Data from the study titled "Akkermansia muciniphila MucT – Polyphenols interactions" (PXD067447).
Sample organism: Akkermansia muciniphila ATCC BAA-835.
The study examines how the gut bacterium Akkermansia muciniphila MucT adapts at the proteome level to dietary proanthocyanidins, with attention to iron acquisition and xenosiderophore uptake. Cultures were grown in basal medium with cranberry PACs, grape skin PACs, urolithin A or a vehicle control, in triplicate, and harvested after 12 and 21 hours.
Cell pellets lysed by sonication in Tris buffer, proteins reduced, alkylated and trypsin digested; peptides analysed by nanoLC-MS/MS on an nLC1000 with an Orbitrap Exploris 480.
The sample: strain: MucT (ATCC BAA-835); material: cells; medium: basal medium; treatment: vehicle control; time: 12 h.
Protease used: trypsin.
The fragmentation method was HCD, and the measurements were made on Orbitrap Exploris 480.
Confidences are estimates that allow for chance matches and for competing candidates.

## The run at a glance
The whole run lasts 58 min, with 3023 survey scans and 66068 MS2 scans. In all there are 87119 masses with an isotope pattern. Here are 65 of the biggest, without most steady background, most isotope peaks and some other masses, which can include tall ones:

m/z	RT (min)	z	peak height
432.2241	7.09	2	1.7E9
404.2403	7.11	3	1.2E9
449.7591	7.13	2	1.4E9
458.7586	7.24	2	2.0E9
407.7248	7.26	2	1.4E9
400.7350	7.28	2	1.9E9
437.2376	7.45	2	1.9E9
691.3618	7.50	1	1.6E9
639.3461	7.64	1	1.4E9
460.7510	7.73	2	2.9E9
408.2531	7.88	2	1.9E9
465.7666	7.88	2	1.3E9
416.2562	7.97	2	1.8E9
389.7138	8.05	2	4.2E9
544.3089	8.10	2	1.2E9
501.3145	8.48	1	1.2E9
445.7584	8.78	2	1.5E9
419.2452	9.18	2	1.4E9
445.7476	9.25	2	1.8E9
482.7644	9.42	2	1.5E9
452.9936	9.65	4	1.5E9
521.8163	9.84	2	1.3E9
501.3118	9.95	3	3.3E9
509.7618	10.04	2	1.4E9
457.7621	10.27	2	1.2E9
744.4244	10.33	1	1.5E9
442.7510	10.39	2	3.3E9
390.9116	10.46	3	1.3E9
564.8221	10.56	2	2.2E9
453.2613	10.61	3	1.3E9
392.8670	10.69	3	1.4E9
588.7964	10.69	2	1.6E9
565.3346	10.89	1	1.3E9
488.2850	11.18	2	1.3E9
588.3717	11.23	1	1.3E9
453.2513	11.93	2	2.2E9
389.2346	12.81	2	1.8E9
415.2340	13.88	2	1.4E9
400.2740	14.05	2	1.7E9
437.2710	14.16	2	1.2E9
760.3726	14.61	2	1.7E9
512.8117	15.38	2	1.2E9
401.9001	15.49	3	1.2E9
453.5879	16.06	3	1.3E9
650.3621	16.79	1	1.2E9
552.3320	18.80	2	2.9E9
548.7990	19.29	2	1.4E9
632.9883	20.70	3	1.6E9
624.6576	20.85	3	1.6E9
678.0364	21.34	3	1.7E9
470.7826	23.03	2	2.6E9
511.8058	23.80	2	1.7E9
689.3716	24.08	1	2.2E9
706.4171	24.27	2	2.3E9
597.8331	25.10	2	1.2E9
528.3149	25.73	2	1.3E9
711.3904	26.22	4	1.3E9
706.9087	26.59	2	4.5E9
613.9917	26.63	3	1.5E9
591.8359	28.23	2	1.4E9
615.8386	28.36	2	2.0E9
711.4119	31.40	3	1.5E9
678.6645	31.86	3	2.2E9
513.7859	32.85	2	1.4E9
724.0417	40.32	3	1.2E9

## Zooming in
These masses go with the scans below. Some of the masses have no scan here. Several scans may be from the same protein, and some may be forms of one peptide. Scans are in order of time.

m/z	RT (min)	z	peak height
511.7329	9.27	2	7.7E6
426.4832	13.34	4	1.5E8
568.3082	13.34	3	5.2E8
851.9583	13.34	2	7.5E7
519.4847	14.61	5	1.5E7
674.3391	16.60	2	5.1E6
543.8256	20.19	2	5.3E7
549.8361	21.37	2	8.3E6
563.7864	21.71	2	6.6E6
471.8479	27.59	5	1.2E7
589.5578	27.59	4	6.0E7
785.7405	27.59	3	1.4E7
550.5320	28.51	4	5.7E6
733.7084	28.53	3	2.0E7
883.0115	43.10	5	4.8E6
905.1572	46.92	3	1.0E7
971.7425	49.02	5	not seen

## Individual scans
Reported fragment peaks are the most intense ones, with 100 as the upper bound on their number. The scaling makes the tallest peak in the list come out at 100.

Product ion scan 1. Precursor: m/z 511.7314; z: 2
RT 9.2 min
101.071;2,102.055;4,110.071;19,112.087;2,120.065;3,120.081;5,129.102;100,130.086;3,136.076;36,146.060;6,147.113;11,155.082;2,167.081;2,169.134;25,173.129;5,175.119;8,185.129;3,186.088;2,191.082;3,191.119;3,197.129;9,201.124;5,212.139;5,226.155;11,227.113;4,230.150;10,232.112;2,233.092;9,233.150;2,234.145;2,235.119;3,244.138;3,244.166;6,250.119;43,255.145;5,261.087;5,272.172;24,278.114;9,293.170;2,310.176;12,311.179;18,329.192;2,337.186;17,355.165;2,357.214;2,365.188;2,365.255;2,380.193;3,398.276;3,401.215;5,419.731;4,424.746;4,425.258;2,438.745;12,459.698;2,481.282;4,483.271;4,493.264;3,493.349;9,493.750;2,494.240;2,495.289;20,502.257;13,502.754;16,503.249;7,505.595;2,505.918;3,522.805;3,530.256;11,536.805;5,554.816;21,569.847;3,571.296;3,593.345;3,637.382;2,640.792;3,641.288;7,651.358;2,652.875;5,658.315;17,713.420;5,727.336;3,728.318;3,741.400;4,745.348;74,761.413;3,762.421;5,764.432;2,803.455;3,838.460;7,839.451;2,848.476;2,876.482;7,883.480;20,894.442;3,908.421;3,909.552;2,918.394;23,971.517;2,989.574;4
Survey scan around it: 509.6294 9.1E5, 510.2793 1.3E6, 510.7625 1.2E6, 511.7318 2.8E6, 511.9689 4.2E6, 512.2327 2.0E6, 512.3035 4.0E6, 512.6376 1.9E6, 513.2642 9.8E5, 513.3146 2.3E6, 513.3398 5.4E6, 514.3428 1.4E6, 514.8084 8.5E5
Match: NYSQEEPR
ID confidence: confident, 99%
Protein: Permease YjgP/YjgQ family protein (Amuc_1510, B2UL58)
Marked peaks:
ion	m/z
imm Q	101.071
imm E	102.055
imm R-NH3	112.087
imm Y	136.076
y1+	175.119
a2+	250.119
y2-NH3+	255.145
b2-NH3+	261.087
y2+	272.172
b2+	278.114
y3+	401.215
y4+	530.256
y5-NH3+	641.288
y5+	658.315
y6-H2O+	727.336
y6-NH3+	728.318
y6+	745.348

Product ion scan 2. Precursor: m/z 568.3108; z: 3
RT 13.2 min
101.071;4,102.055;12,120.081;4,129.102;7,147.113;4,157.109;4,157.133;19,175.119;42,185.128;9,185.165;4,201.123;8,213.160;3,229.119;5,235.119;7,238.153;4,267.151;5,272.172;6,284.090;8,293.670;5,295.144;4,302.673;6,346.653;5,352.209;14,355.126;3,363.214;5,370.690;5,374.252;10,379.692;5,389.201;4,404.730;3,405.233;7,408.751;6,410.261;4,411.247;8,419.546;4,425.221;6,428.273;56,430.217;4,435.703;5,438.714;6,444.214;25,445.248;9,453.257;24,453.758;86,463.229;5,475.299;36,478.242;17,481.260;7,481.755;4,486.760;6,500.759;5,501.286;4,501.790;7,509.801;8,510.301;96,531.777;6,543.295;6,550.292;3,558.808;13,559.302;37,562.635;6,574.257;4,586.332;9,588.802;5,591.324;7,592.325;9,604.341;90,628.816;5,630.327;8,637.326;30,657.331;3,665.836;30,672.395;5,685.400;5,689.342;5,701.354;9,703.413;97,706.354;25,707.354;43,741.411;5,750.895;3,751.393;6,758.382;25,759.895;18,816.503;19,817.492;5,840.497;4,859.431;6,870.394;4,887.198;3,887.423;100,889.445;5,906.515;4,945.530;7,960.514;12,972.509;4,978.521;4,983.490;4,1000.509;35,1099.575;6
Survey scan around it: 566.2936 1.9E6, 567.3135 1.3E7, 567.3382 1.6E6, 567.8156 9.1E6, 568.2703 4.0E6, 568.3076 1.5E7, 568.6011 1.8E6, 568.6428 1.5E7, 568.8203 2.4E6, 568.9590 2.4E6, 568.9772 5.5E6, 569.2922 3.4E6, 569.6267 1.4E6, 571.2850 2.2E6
Match: AIDRSSQEIVETAKR
ID confidence: confident, 99%
Protein: Small ribosomal subunit protein uS10 (rpsJ, B2UMU1)
Marked peaks:
ion	m/z
imm Q	101.071
imm E	102.055
y1-H2O+	157.109
a2+	157.133
y1+	175.119
b2+	185.128
internal-IV-CO	185.165
internal-ID-CO	201.123
internal-IV	213.160
internal-ID	229.119
y4++	238.153
y5-H2O++	293.670
y5++	302.673
y6++	352.209
b7-H2O++	370.690
y3+	374.252
b7++	379.692
y7++	408.751
b8-NH3++	435.703
b8++	444.214
y4+	475.299
b9++	500.759
b5+	543.295
b10++	550.292
precursor-NH3+++	562.635
y5-H2O+	586.332
y5+	604.341
b6+	630.327
y6-H2O+	685.400
y6+	703.413
y13-H2O++	750.895
y13-NH3++	751.393
b7+	758.382
y13++	759.895
y7+	816.503
a8+	859.431
b8-NH3+	870.394
b8+	887.423
y8+	945.530
a9+	972.509
b9-NH3+	983.490
b9+	1000.509
b10+	1099.575

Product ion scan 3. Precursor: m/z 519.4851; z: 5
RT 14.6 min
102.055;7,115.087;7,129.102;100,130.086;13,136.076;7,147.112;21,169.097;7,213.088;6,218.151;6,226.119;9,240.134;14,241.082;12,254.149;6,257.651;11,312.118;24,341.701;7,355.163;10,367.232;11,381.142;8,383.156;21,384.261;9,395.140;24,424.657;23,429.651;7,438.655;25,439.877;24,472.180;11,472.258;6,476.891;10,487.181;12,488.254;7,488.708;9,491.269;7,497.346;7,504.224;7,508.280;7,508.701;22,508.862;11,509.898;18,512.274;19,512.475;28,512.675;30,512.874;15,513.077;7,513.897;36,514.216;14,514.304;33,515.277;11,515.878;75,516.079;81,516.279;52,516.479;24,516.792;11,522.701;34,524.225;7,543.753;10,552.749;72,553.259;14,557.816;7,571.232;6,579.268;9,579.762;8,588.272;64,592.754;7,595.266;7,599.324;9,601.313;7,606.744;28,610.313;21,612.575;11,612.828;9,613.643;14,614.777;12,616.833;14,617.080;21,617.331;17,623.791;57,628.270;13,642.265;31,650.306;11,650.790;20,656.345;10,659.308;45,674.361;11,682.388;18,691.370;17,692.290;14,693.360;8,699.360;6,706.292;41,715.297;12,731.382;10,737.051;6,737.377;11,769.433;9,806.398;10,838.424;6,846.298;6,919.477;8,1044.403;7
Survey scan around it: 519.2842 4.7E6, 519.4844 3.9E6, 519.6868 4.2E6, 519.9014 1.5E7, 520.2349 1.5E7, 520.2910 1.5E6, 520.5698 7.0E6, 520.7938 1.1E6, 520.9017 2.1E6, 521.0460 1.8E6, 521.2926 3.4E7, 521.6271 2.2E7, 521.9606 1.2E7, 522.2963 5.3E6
Match: unknown

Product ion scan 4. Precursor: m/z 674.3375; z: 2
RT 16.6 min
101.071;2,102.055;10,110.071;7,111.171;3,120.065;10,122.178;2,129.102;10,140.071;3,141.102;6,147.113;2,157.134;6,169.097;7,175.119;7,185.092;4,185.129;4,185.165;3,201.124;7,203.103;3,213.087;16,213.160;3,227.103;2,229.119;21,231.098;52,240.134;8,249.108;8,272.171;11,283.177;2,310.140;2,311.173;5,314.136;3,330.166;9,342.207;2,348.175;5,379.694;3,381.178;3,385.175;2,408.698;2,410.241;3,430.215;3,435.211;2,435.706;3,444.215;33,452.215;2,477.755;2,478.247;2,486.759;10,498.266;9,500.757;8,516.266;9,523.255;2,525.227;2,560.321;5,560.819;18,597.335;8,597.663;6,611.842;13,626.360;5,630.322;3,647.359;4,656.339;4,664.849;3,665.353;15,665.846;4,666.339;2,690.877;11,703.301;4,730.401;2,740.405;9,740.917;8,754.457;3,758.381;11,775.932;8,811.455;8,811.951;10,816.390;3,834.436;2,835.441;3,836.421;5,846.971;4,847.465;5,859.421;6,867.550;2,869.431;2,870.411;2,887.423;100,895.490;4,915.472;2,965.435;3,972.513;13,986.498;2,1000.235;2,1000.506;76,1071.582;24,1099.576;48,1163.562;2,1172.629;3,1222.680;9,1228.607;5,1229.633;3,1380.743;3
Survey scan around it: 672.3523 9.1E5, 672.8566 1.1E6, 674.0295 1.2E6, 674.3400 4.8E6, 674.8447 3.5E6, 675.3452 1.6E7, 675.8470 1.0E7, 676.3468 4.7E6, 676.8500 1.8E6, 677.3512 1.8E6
Compared with scan 2, the neutral mass is about 355.25 Da lighter. Recurring here: that scan's b6+, b7+, b7++, b8+, b8++, b9+, b9++ and b10+.
Match: AIDRSSQEIVET
ID confidence: probable, 90%
Protein: Small ribosomal subunit protein uS10 (rpsJ, B2UMU1)
Marked peaks:
ion	m/z
imm Q	101.071
y1-H2O+	102.055
y1+	120.065
a2+	157.134
b2+	185.129
internal-IV-CO	185.165
internal-ID-CO	201.124
internal-IV	213.160
internal-ID	229.119
y2-H2O+	231.098
y2+	249.108
y3-H2O+	330.166
y3+	348.175
b7++	379.694
b8-H2O++	435.211
b8-NH3++	435.706
b8++	444.215
b9++	500.757
b6+	630.322
b7+	758.381
b8+	887.423
a9+	972.513
b9+	1000.506
a10+	1071.582
b10+	1099.576
y10+	1163.562

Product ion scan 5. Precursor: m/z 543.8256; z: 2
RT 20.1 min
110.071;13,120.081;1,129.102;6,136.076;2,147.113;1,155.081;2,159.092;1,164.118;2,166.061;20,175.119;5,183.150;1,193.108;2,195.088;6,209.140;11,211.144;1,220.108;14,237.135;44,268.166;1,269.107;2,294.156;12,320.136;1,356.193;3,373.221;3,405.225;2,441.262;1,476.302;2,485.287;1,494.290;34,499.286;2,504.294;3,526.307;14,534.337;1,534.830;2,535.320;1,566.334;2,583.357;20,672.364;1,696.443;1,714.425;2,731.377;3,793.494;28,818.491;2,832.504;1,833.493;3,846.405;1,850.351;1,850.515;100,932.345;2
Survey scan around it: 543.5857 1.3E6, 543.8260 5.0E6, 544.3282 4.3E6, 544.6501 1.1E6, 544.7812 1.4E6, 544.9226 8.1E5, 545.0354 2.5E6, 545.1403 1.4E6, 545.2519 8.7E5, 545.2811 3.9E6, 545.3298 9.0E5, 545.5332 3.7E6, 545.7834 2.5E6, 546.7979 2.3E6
Match: VHGPIPLPTR
ID confidence: confident, 99%
Protein: Small ribosomal subunit protein uS10 (rpsJ, B2UMU1)
Marked peaks:
ion	m/z
imm H	110.071
internal-GP	155.081
y1+	175.119
internal-PI-CO	183.150
internal-HG	195.088
a2+	209.140
internal-PI	211.144
b2+	237.135
internal-GPI	268.166
b3+	294.156
y3-NH3+	356.193
y3+	373.221
internal-HGPI	405.225
a5+	476.302
y9-H2O++	485.287
y9++	494.290
b5+	504.294
y5-NH3+	566.334
y5+	583.357
y6+	696.443
b7+	714.425
y7+	793.494
y8-H2O+	832.504
y8-NH3+	833.493
y8+	850.515

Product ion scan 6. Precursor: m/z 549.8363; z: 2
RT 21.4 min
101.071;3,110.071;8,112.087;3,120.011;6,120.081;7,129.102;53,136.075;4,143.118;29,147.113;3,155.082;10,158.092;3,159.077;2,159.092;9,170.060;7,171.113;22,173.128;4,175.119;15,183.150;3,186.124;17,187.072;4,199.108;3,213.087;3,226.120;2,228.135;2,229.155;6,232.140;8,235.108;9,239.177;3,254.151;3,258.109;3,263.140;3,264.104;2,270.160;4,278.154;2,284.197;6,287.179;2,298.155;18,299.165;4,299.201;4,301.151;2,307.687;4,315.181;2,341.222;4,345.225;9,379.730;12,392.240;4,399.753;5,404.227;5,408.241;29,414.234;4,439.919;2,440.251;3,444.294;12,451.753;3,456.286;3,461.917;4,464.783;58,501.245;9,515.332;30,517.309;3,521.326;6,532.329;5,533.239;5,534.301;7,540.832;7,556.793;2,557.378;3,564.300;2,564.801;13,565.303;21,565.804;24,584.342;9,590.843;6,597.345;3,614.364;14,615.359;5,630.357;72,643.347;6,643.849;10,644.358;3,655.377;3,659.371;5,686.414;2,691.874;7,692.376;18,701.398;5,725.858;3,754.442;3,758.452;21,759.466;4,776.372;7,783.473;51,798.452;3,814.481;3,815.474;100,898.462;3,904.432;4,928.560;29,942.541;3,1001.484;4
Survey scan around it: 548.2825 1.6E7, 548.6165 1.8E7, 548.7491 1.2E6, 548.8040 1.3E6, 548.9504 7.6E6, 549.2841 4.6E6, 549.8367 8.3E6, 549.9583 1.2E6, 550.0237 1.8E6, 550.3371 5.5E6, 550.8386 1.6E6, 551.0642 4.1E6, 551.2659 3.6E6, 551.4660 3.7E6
Match: GLLGKDAVIGR
ID confidence: confident, 99%
Protein: Thiamine-phosphate synthase (thiE, B2UNA3)
Marked peaks:
ion	m/z
imm R-NH3	112.087
a2+	143.118
y1-NH3+	158.092
internal-DA-CO	159.077
b2+	171.113
y1+	175.119
internal-GK	186.124
internal-DA	187.072
y2+	232.140
b3+	284.197
internal-GKD	301.151
b4+	341.222
y3+	345.225
y7++	379.730
y8++	408.241
internal-LGKD	414.234
y4+	444.294
y9++	464.783
y5+	515.332
y10++	521.326
precursor-H2O++	540.832
b6+	584.342
y6+	630.357
b7+	655.377
b8+	754.442
y7+	758.452
y8-NH3+	798.452
y8+	815.474
y9+	928.560

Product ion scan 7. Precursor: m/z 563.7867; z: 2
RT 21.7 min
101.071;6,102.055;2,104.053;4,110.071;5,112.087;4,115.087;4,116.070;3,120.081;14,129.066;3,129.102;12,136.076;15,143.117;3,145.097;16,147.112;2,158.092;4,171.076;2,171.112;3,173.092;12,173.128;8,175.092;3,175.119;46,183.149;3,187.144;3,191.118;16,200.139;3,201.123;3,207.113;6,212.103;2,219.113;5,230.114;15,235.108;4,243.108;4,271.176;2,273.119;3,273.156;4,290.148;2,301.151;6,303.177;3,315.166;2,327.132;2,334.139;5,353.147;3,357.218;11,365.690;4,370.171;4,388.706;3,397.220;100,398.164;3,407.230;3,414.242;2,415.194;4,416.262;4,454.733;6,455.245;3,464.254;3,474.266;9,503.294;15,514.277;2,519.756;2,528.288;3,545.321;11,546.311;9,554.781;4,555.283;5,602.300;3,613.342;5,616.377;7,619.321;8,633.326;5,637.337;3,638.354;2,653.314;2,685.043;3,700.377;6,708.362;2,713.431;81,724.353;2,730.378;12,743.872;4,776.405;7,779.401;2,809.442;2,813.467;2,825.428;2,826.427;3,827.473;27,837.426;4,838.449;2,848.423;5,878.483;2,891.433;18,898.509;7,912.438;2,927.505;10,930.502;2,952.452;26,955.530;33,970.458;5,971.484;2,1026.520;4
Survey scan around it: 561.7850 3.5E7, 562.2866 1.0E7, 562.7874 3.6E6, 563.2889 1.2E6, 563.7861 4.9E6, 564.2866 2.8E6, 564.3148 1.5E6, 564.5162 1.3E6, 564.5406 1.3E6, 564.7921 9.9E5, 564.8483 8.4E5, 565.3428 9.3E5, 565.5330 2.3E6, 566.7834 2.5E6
Match: AFDYRAIDR
ID confidence: confident, 99%
Protein: Small ribosomal subunit protein uS10 (rpsJ, B2UMU1)
Marked peaks:
ion	m/z
imm R-NH3	112.087
imm F	120.081
imm Y	136.076
y1-NH3+	158.092
y1+	175.119
a2+	191.118
b2+	219.113
y2-NH3+	273.119
y2+	290.148
b3+	334.139
y6-NH3++	388.706
y6++	397.220
y7++	454.733
y4+	474.266
y8-NH3++	519.756
precursor-H2O++	554.781
precursor-H2O++ M+1	555.283
y5-NH3+	613.342
y6-NH3+	776.405
b7+	837.426
y7-NH3+	891.433
b8+	952.452

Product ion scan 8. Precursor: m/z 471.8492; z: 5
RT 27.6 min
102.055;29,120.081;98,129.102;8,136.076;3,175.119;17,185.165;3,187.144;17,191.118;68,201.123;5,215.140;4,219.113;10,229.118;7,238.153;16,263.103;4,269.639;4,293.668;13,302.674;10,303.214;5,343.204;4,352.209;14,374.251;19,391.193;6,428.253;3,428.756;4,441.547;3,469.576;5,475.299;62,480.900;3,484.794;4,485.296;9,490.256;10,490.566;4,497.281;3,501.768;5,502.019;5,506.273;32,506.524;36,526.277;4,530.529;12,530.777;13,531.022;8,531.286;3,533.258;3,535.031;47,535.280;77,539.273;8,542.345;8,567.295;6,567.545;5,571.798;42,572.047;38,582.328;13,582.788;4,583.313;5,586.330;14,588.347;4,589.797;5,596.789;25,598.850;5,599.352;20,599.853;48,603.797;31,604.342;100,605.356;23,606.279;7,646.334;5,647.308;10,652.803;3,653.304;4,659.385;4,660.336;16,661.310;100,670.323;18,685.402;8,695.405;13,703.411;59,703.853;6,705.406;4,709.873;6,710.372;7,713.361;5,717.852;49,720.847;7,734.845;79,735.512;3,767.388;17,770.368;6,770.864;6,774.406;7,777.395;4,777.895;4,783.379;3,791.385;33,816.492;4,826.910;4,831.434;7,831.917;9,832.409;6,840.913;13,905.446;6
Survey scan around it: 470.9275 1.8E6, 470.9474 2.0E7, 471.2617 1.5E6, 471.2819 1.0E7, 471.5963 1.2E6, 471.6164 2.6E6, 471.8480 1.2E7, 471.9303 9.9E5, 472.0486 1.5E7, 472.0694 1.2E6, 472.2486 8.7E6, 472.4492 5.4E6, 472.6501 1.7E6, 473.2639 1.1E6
Against scan 2, the neutral mass is about 652.30 Da heavier. Recurring here: scan 2's y3+, y4+, y4++, y5+, y5++, y6+, y6++ and y7+. Moved by the same mass, divided by the ion's charge: that scan's b8++ to 770.368 (b13++ here), b9++ to 826.910 (b14++ here).
Match: AFDYRAIDRSSQEIVETAKR
ID confidence: probable, 90%
Protein: Small ribosomal subunit protein uS10 (rpsJ, B2UMU1)
Marked peaks:
ion	m/z
imm E	102.055
imm F	120.081
imm Y	136.076
y1+	175.119
a2+	191.118
b2+	219.113
y4++	238.153
y5-H2O++	293.668
y5++	302.674
y2+	303.214
y6-H2O++	343.204
y6++	352.209
y3+	374.251
y4+	475.299
y5-H2O+	586.330
y5+	604.342
b5+	653.304
y6-H2O+	685.402
y6+	703.411
b13++	770.368
b13++ M+1	770.864
y7+	816.492
b14++	826.910

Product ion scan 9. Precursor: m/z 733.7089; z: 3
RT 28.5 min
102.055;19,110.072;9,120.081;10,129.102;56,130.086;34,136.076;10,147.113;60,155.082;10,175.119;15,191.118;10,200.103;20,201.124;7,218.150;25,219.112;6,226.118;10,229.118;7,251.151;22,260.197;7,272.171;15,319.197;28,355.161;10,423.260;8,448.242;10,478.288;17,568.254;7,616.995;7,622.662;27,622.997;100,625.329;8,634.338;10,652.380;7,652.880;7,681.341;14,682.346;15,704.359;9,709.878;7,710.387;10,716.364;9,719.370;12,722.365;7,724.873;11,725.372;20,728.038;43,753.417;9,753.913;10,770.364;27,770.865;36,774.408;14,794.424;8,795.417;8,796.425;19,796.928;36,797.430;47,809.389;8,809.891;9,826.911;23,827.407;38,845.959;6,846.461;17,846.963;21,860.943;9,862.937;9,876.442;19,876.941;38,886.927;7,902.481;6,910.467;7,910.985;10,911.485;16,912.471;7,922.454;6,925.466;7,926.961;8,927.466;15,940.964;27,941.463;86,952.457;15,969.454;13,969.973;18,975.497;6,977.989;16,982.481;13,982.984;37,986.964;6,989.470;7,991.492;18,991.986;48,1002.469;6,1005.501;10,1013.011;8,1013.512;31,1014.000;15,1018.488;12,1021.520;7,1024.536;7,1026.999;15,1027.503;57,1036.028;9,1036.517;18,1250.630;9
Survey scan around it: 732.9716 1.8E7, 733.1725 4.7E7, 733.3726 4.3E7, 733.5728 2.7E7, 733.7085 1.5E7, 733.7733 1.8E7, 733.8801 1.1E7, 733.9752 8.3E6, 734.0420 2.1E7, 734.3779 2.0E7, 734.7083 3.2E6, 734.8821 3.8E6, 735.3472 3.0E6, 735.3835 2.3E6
Relative to scan 8, this peptide measures about 156.10 Da lighter. The peaks in common include that scan's b2+, b13++ and b14++. Moved by the same mass: scan 8's y2+ to 147.113 (y1+ here), y3+ to 218.150 (y2+ here), y4+ to 319.197 (y3+ here), y5+ to 448.242 (y4+ here).
Match: AFDYRAIDRSSQEIVETAK
ID confidence: probable, 90%
Protein: Small ribosomal subunit protein uS10 (rpsJ, B2UMU1)
Marked peaks:
ion	m/z
imm E	102.055
imm F	120.081
y1-H2O+	129.102
y1-NH3+	130.086
imm Y	136.076
y1+	147.113
a2+	191.118
y2-NH3+	201.124
y2+	218.150
b2+	219.112
y3+	319.197
y4+	448.242
y16+++	622.662
precursor-NH3+++	728.038
b13++	770.364
b13++ M+1	770.865
b14++	826.911
b14++ M+1	827.407
b15++	876.442
b15++ M+1	876.941
b16++	940.964
b8+	952.457
b17-H2O++	982.481
b17-NH3++	982.984
b17++	991.492
b18-NH3++	1018.488
b18++	1026.999
Probably co-isolated: LHGMELIDADKTYEPGAEVSSDLGDRKNPVYLK, 5+, precursor 732.97. Ions: b2+ 251.151, y2+ 260.197, y3+ 423.260, b5+ 568.254, b6+ 681.341, b7+ 794.424

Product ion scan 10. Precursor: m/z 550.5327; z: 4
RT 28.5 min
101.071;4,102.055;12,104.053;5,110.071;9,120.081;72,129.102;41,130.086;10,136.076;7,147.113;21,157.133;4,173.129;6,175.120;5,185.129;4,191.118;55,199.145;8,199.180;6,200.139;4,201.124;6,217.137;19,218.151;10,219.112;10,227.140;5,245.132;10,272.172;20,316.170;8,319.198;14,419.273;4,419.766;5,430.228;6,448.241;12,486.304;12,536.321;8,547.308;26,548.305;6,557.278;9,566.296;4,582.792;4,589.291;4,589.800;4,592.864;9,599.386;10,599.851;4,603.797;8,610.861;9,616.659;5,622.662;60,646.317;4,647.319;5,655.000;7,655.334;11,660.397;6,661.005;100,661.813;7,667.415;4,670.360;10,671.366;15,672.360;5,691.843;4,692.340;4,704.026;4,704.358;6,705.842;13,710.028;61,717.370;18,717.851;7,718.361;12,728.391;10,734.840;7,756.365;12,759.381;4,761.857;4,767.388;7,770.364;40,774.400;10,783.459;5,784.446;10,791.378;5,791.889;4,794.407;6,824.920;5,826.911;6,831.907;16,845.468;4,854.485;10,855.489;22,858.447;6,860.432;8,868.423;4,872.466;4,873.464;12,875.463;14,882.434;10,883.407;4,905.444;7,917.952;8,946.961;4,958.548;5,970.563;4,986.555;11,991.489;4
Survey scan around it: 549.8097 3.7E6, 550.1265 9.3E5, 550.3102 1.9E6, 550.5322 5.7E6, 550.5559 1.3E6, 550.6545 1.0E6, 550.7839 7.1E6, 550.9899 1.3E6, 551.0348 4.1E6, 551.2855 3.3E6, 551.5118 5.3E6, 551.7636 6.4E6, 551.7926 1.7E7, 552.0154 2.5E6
Same neutral mass as scan 9, at another charge and at about the same time. The peaks in common include that scan's b13++, b14++, b17++, y1+, y2+, y3+, y4+ and y16+++.
Match: AFDYRAIDRSSQEIVETAK
ID confidence: confident, 99%
Protein: Small ribosomal subunit protein uS10 (rpsJ, B2UMU1)
Marked peaks:
ion	m/z
imm Q	101.071
imm E	102.055
imm F	120.081
y1-H2O+	129.102
y1-NH3+	130.086
imm Y	136.076
y1+	147.113
internal-AI-CO	157.133
internal-AI	185.129
a2+	191.118
y2-H2O+	200.139
y2-NH3+	201.124
y2+	218.151
b2+	219.112
y3+	319.198
y4-H2O+	430.228
y4+	448.241
y5+	547.308
b10-H2O++	589.291
y16+++	622.662
y6+	660.397
y17+++	661.005
b12++	705.842
y18+++	710.028
b13-NH3++	761.857
b13++	770.364
b14++	826.911
b17++	991.489
Probably co-isolated: MLALLNGNPR, 2+, precursor 549.81. Ions: y1+ 175.120, b2+ 245.132, y2+ 272.172, b3+ 316.170, y5+ 557.278, y6+ 670.360, y8+ 854.485

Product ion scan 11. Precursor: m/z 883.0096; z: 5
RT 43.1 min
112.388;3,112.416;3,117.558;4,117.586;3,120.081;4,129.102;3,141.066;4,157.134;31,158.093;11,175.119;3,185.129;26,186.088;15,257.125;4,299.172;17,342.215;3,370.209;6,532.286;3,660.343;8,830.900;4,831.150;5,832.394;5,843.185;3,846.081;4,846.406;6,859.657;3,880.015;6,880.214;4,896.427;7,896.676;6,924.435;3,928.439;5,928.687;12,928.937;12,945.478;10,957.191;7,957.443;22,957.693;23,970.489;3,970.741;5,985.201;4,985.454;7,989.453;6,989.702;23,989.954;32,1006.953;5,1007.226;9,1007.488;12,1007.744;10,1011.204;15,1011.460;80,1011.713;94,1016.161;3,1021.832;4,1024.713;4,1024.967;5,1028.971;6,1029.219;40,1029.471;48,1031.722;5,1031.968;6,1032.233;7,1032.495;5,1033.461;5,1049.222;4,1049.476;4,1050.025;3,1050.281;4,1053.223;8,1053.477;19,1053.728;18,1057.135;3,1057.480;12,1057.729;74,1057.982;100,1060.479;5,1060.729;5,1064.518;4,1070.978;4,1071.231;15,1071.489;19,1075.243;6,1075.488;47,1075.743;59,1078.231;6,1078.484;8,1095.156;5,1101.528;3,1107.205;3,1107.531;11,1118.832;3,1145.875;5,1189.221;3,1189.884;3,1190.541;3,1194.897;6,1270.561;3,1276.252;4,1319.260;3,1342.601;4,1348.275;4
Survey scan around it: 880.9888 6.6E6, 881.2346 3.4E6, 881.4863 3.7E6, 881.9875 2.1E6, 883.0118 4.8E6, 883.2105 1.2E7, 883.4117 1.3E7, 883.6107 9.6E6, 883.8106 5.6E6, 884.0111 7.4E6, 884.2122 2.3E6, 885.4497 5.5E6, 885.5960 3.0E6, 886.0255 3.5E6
Match: no confident match

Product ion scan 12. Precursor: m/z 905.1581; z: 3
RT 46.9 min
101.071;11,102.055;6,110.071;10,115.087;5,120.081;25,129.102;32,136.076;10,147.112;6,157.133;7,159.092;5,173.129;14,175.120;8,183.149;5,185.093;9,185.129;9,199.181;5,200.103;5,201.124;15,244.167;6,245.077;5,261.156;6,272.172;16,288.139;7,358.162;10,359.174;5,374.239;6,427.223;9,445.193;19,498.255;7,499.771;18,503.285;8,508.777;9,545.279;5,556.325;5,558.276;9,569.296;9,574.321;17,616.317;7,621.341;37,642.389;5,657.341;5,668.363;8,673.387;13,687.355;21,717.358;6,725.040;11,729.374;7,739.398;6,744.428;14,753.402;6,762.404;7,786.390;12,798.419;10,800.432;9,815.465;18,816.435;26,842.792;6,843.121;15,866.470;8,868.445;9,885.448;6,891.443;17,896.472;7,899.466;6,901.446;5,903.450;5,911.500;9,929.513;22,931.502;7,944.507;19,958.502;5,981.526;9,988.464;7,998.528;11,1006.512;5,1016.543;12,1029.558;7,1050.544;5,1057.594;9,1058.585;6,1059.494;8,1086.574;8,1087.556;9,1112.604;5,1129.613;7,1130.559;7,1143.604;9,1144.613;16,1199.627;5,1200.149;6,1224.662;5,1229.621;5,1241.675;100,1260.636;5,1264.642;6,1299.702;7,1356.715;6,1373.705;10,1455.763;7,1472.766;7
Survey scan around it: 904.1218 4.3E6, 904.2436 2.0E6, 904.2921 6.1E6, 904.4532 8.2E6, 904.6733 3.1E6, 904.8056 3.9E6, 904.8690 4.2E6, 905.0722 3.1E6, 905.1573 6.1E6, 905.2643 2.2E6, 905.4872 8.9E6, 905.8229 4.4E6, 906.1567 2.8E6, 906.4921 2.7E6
Match: no reliable match

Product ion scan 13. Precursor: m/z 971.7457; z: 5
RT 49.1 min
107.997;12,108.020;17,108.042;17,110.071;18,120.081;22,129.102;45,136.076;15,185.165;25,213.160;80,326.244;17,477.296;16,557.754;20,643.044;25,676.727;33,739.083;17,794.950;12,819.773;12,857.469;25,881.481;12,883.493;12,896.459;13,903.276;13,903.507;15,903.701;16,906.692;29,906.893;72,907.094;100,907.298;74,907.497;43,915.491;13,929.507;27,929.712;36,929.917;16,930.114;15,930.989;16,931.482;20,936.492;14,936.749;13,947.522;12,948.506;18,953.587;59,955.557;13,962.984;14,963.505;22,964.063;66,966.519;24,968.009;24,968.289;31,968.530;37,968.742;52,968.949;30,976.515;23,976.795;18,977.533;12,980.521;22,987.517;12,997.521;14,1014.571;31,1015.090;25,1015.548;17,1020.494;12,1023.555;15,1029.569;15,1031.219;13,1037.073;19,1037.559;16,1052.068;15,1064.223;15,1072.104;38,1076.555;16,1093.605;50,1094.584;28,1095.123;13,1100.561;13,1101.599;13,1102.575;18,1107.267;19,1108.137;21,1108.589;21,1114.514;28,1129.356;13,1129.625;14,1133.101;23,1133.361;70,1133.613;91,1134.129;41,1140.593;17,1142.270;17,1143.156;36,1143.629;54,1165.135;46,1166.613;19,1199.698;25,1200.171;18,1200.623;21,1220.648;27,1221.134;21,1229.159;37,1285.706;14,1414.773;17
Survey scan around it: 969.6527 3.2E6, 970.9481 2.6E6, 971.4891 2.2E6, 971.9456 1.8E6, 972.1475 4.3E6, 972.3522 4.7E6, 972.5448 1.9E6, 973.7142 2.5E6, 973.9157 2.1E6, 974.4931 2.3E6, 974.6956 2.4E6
Match: unidentified

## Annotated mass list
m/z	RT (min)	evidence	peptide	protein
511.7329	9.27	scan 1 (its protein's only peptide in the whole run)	NYSQEEPR	Permease YjgP/YjgQ family protein (B2UL58) (rests on one peptide)
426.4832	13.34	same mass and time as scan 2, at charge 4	AIDRSSQEIVETAKR	rpsJ
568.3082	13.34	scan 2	AIDRSSQEIVETAKR	rpsJ
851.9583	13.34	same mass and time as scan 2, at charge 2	AIDRSSQEIVETAKR	rpsJ
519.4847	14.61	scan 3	unlabelled	-
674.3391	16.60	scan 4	AIDRSSQEIVET	rpsJ
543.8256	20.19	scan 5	VHGPIPLPTR	rpsJ
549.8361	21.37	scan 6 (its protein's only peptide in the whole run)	GLLGKDAVIGR	thiE (rests on one peptide)
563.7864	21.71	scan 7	AFDYRAIDR	rpsJ
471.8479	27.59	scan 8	AFDYRAIDRSSQEIVETAKR	rpsJ
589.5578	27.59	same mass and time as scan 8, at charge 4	AFDYRAIDRSSQEIVETAKR	rpsJ
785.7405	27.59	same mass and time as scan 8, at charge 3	AFDYRAIDRSSQEIVETAKR	rpsJ
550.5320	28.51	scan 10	AFDYRAIDRSSQEIVETAK	rpsJ
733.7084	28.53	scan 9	AFDYRAIDRSSQEIVETAK	rpsJ
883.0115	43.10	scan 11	unlabelled	-
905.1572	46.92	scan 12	unlabelled	-
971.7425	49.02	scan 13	unlabelled	-

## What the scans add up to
- Scans 2, 4, 5, 7, 8, 9 and 10: 6 peptides of Small ribosomal subunit protein uS10 (rpsJ, B2UMU1). These scans cover residues 12-31 and 36-45 of its 102 residues.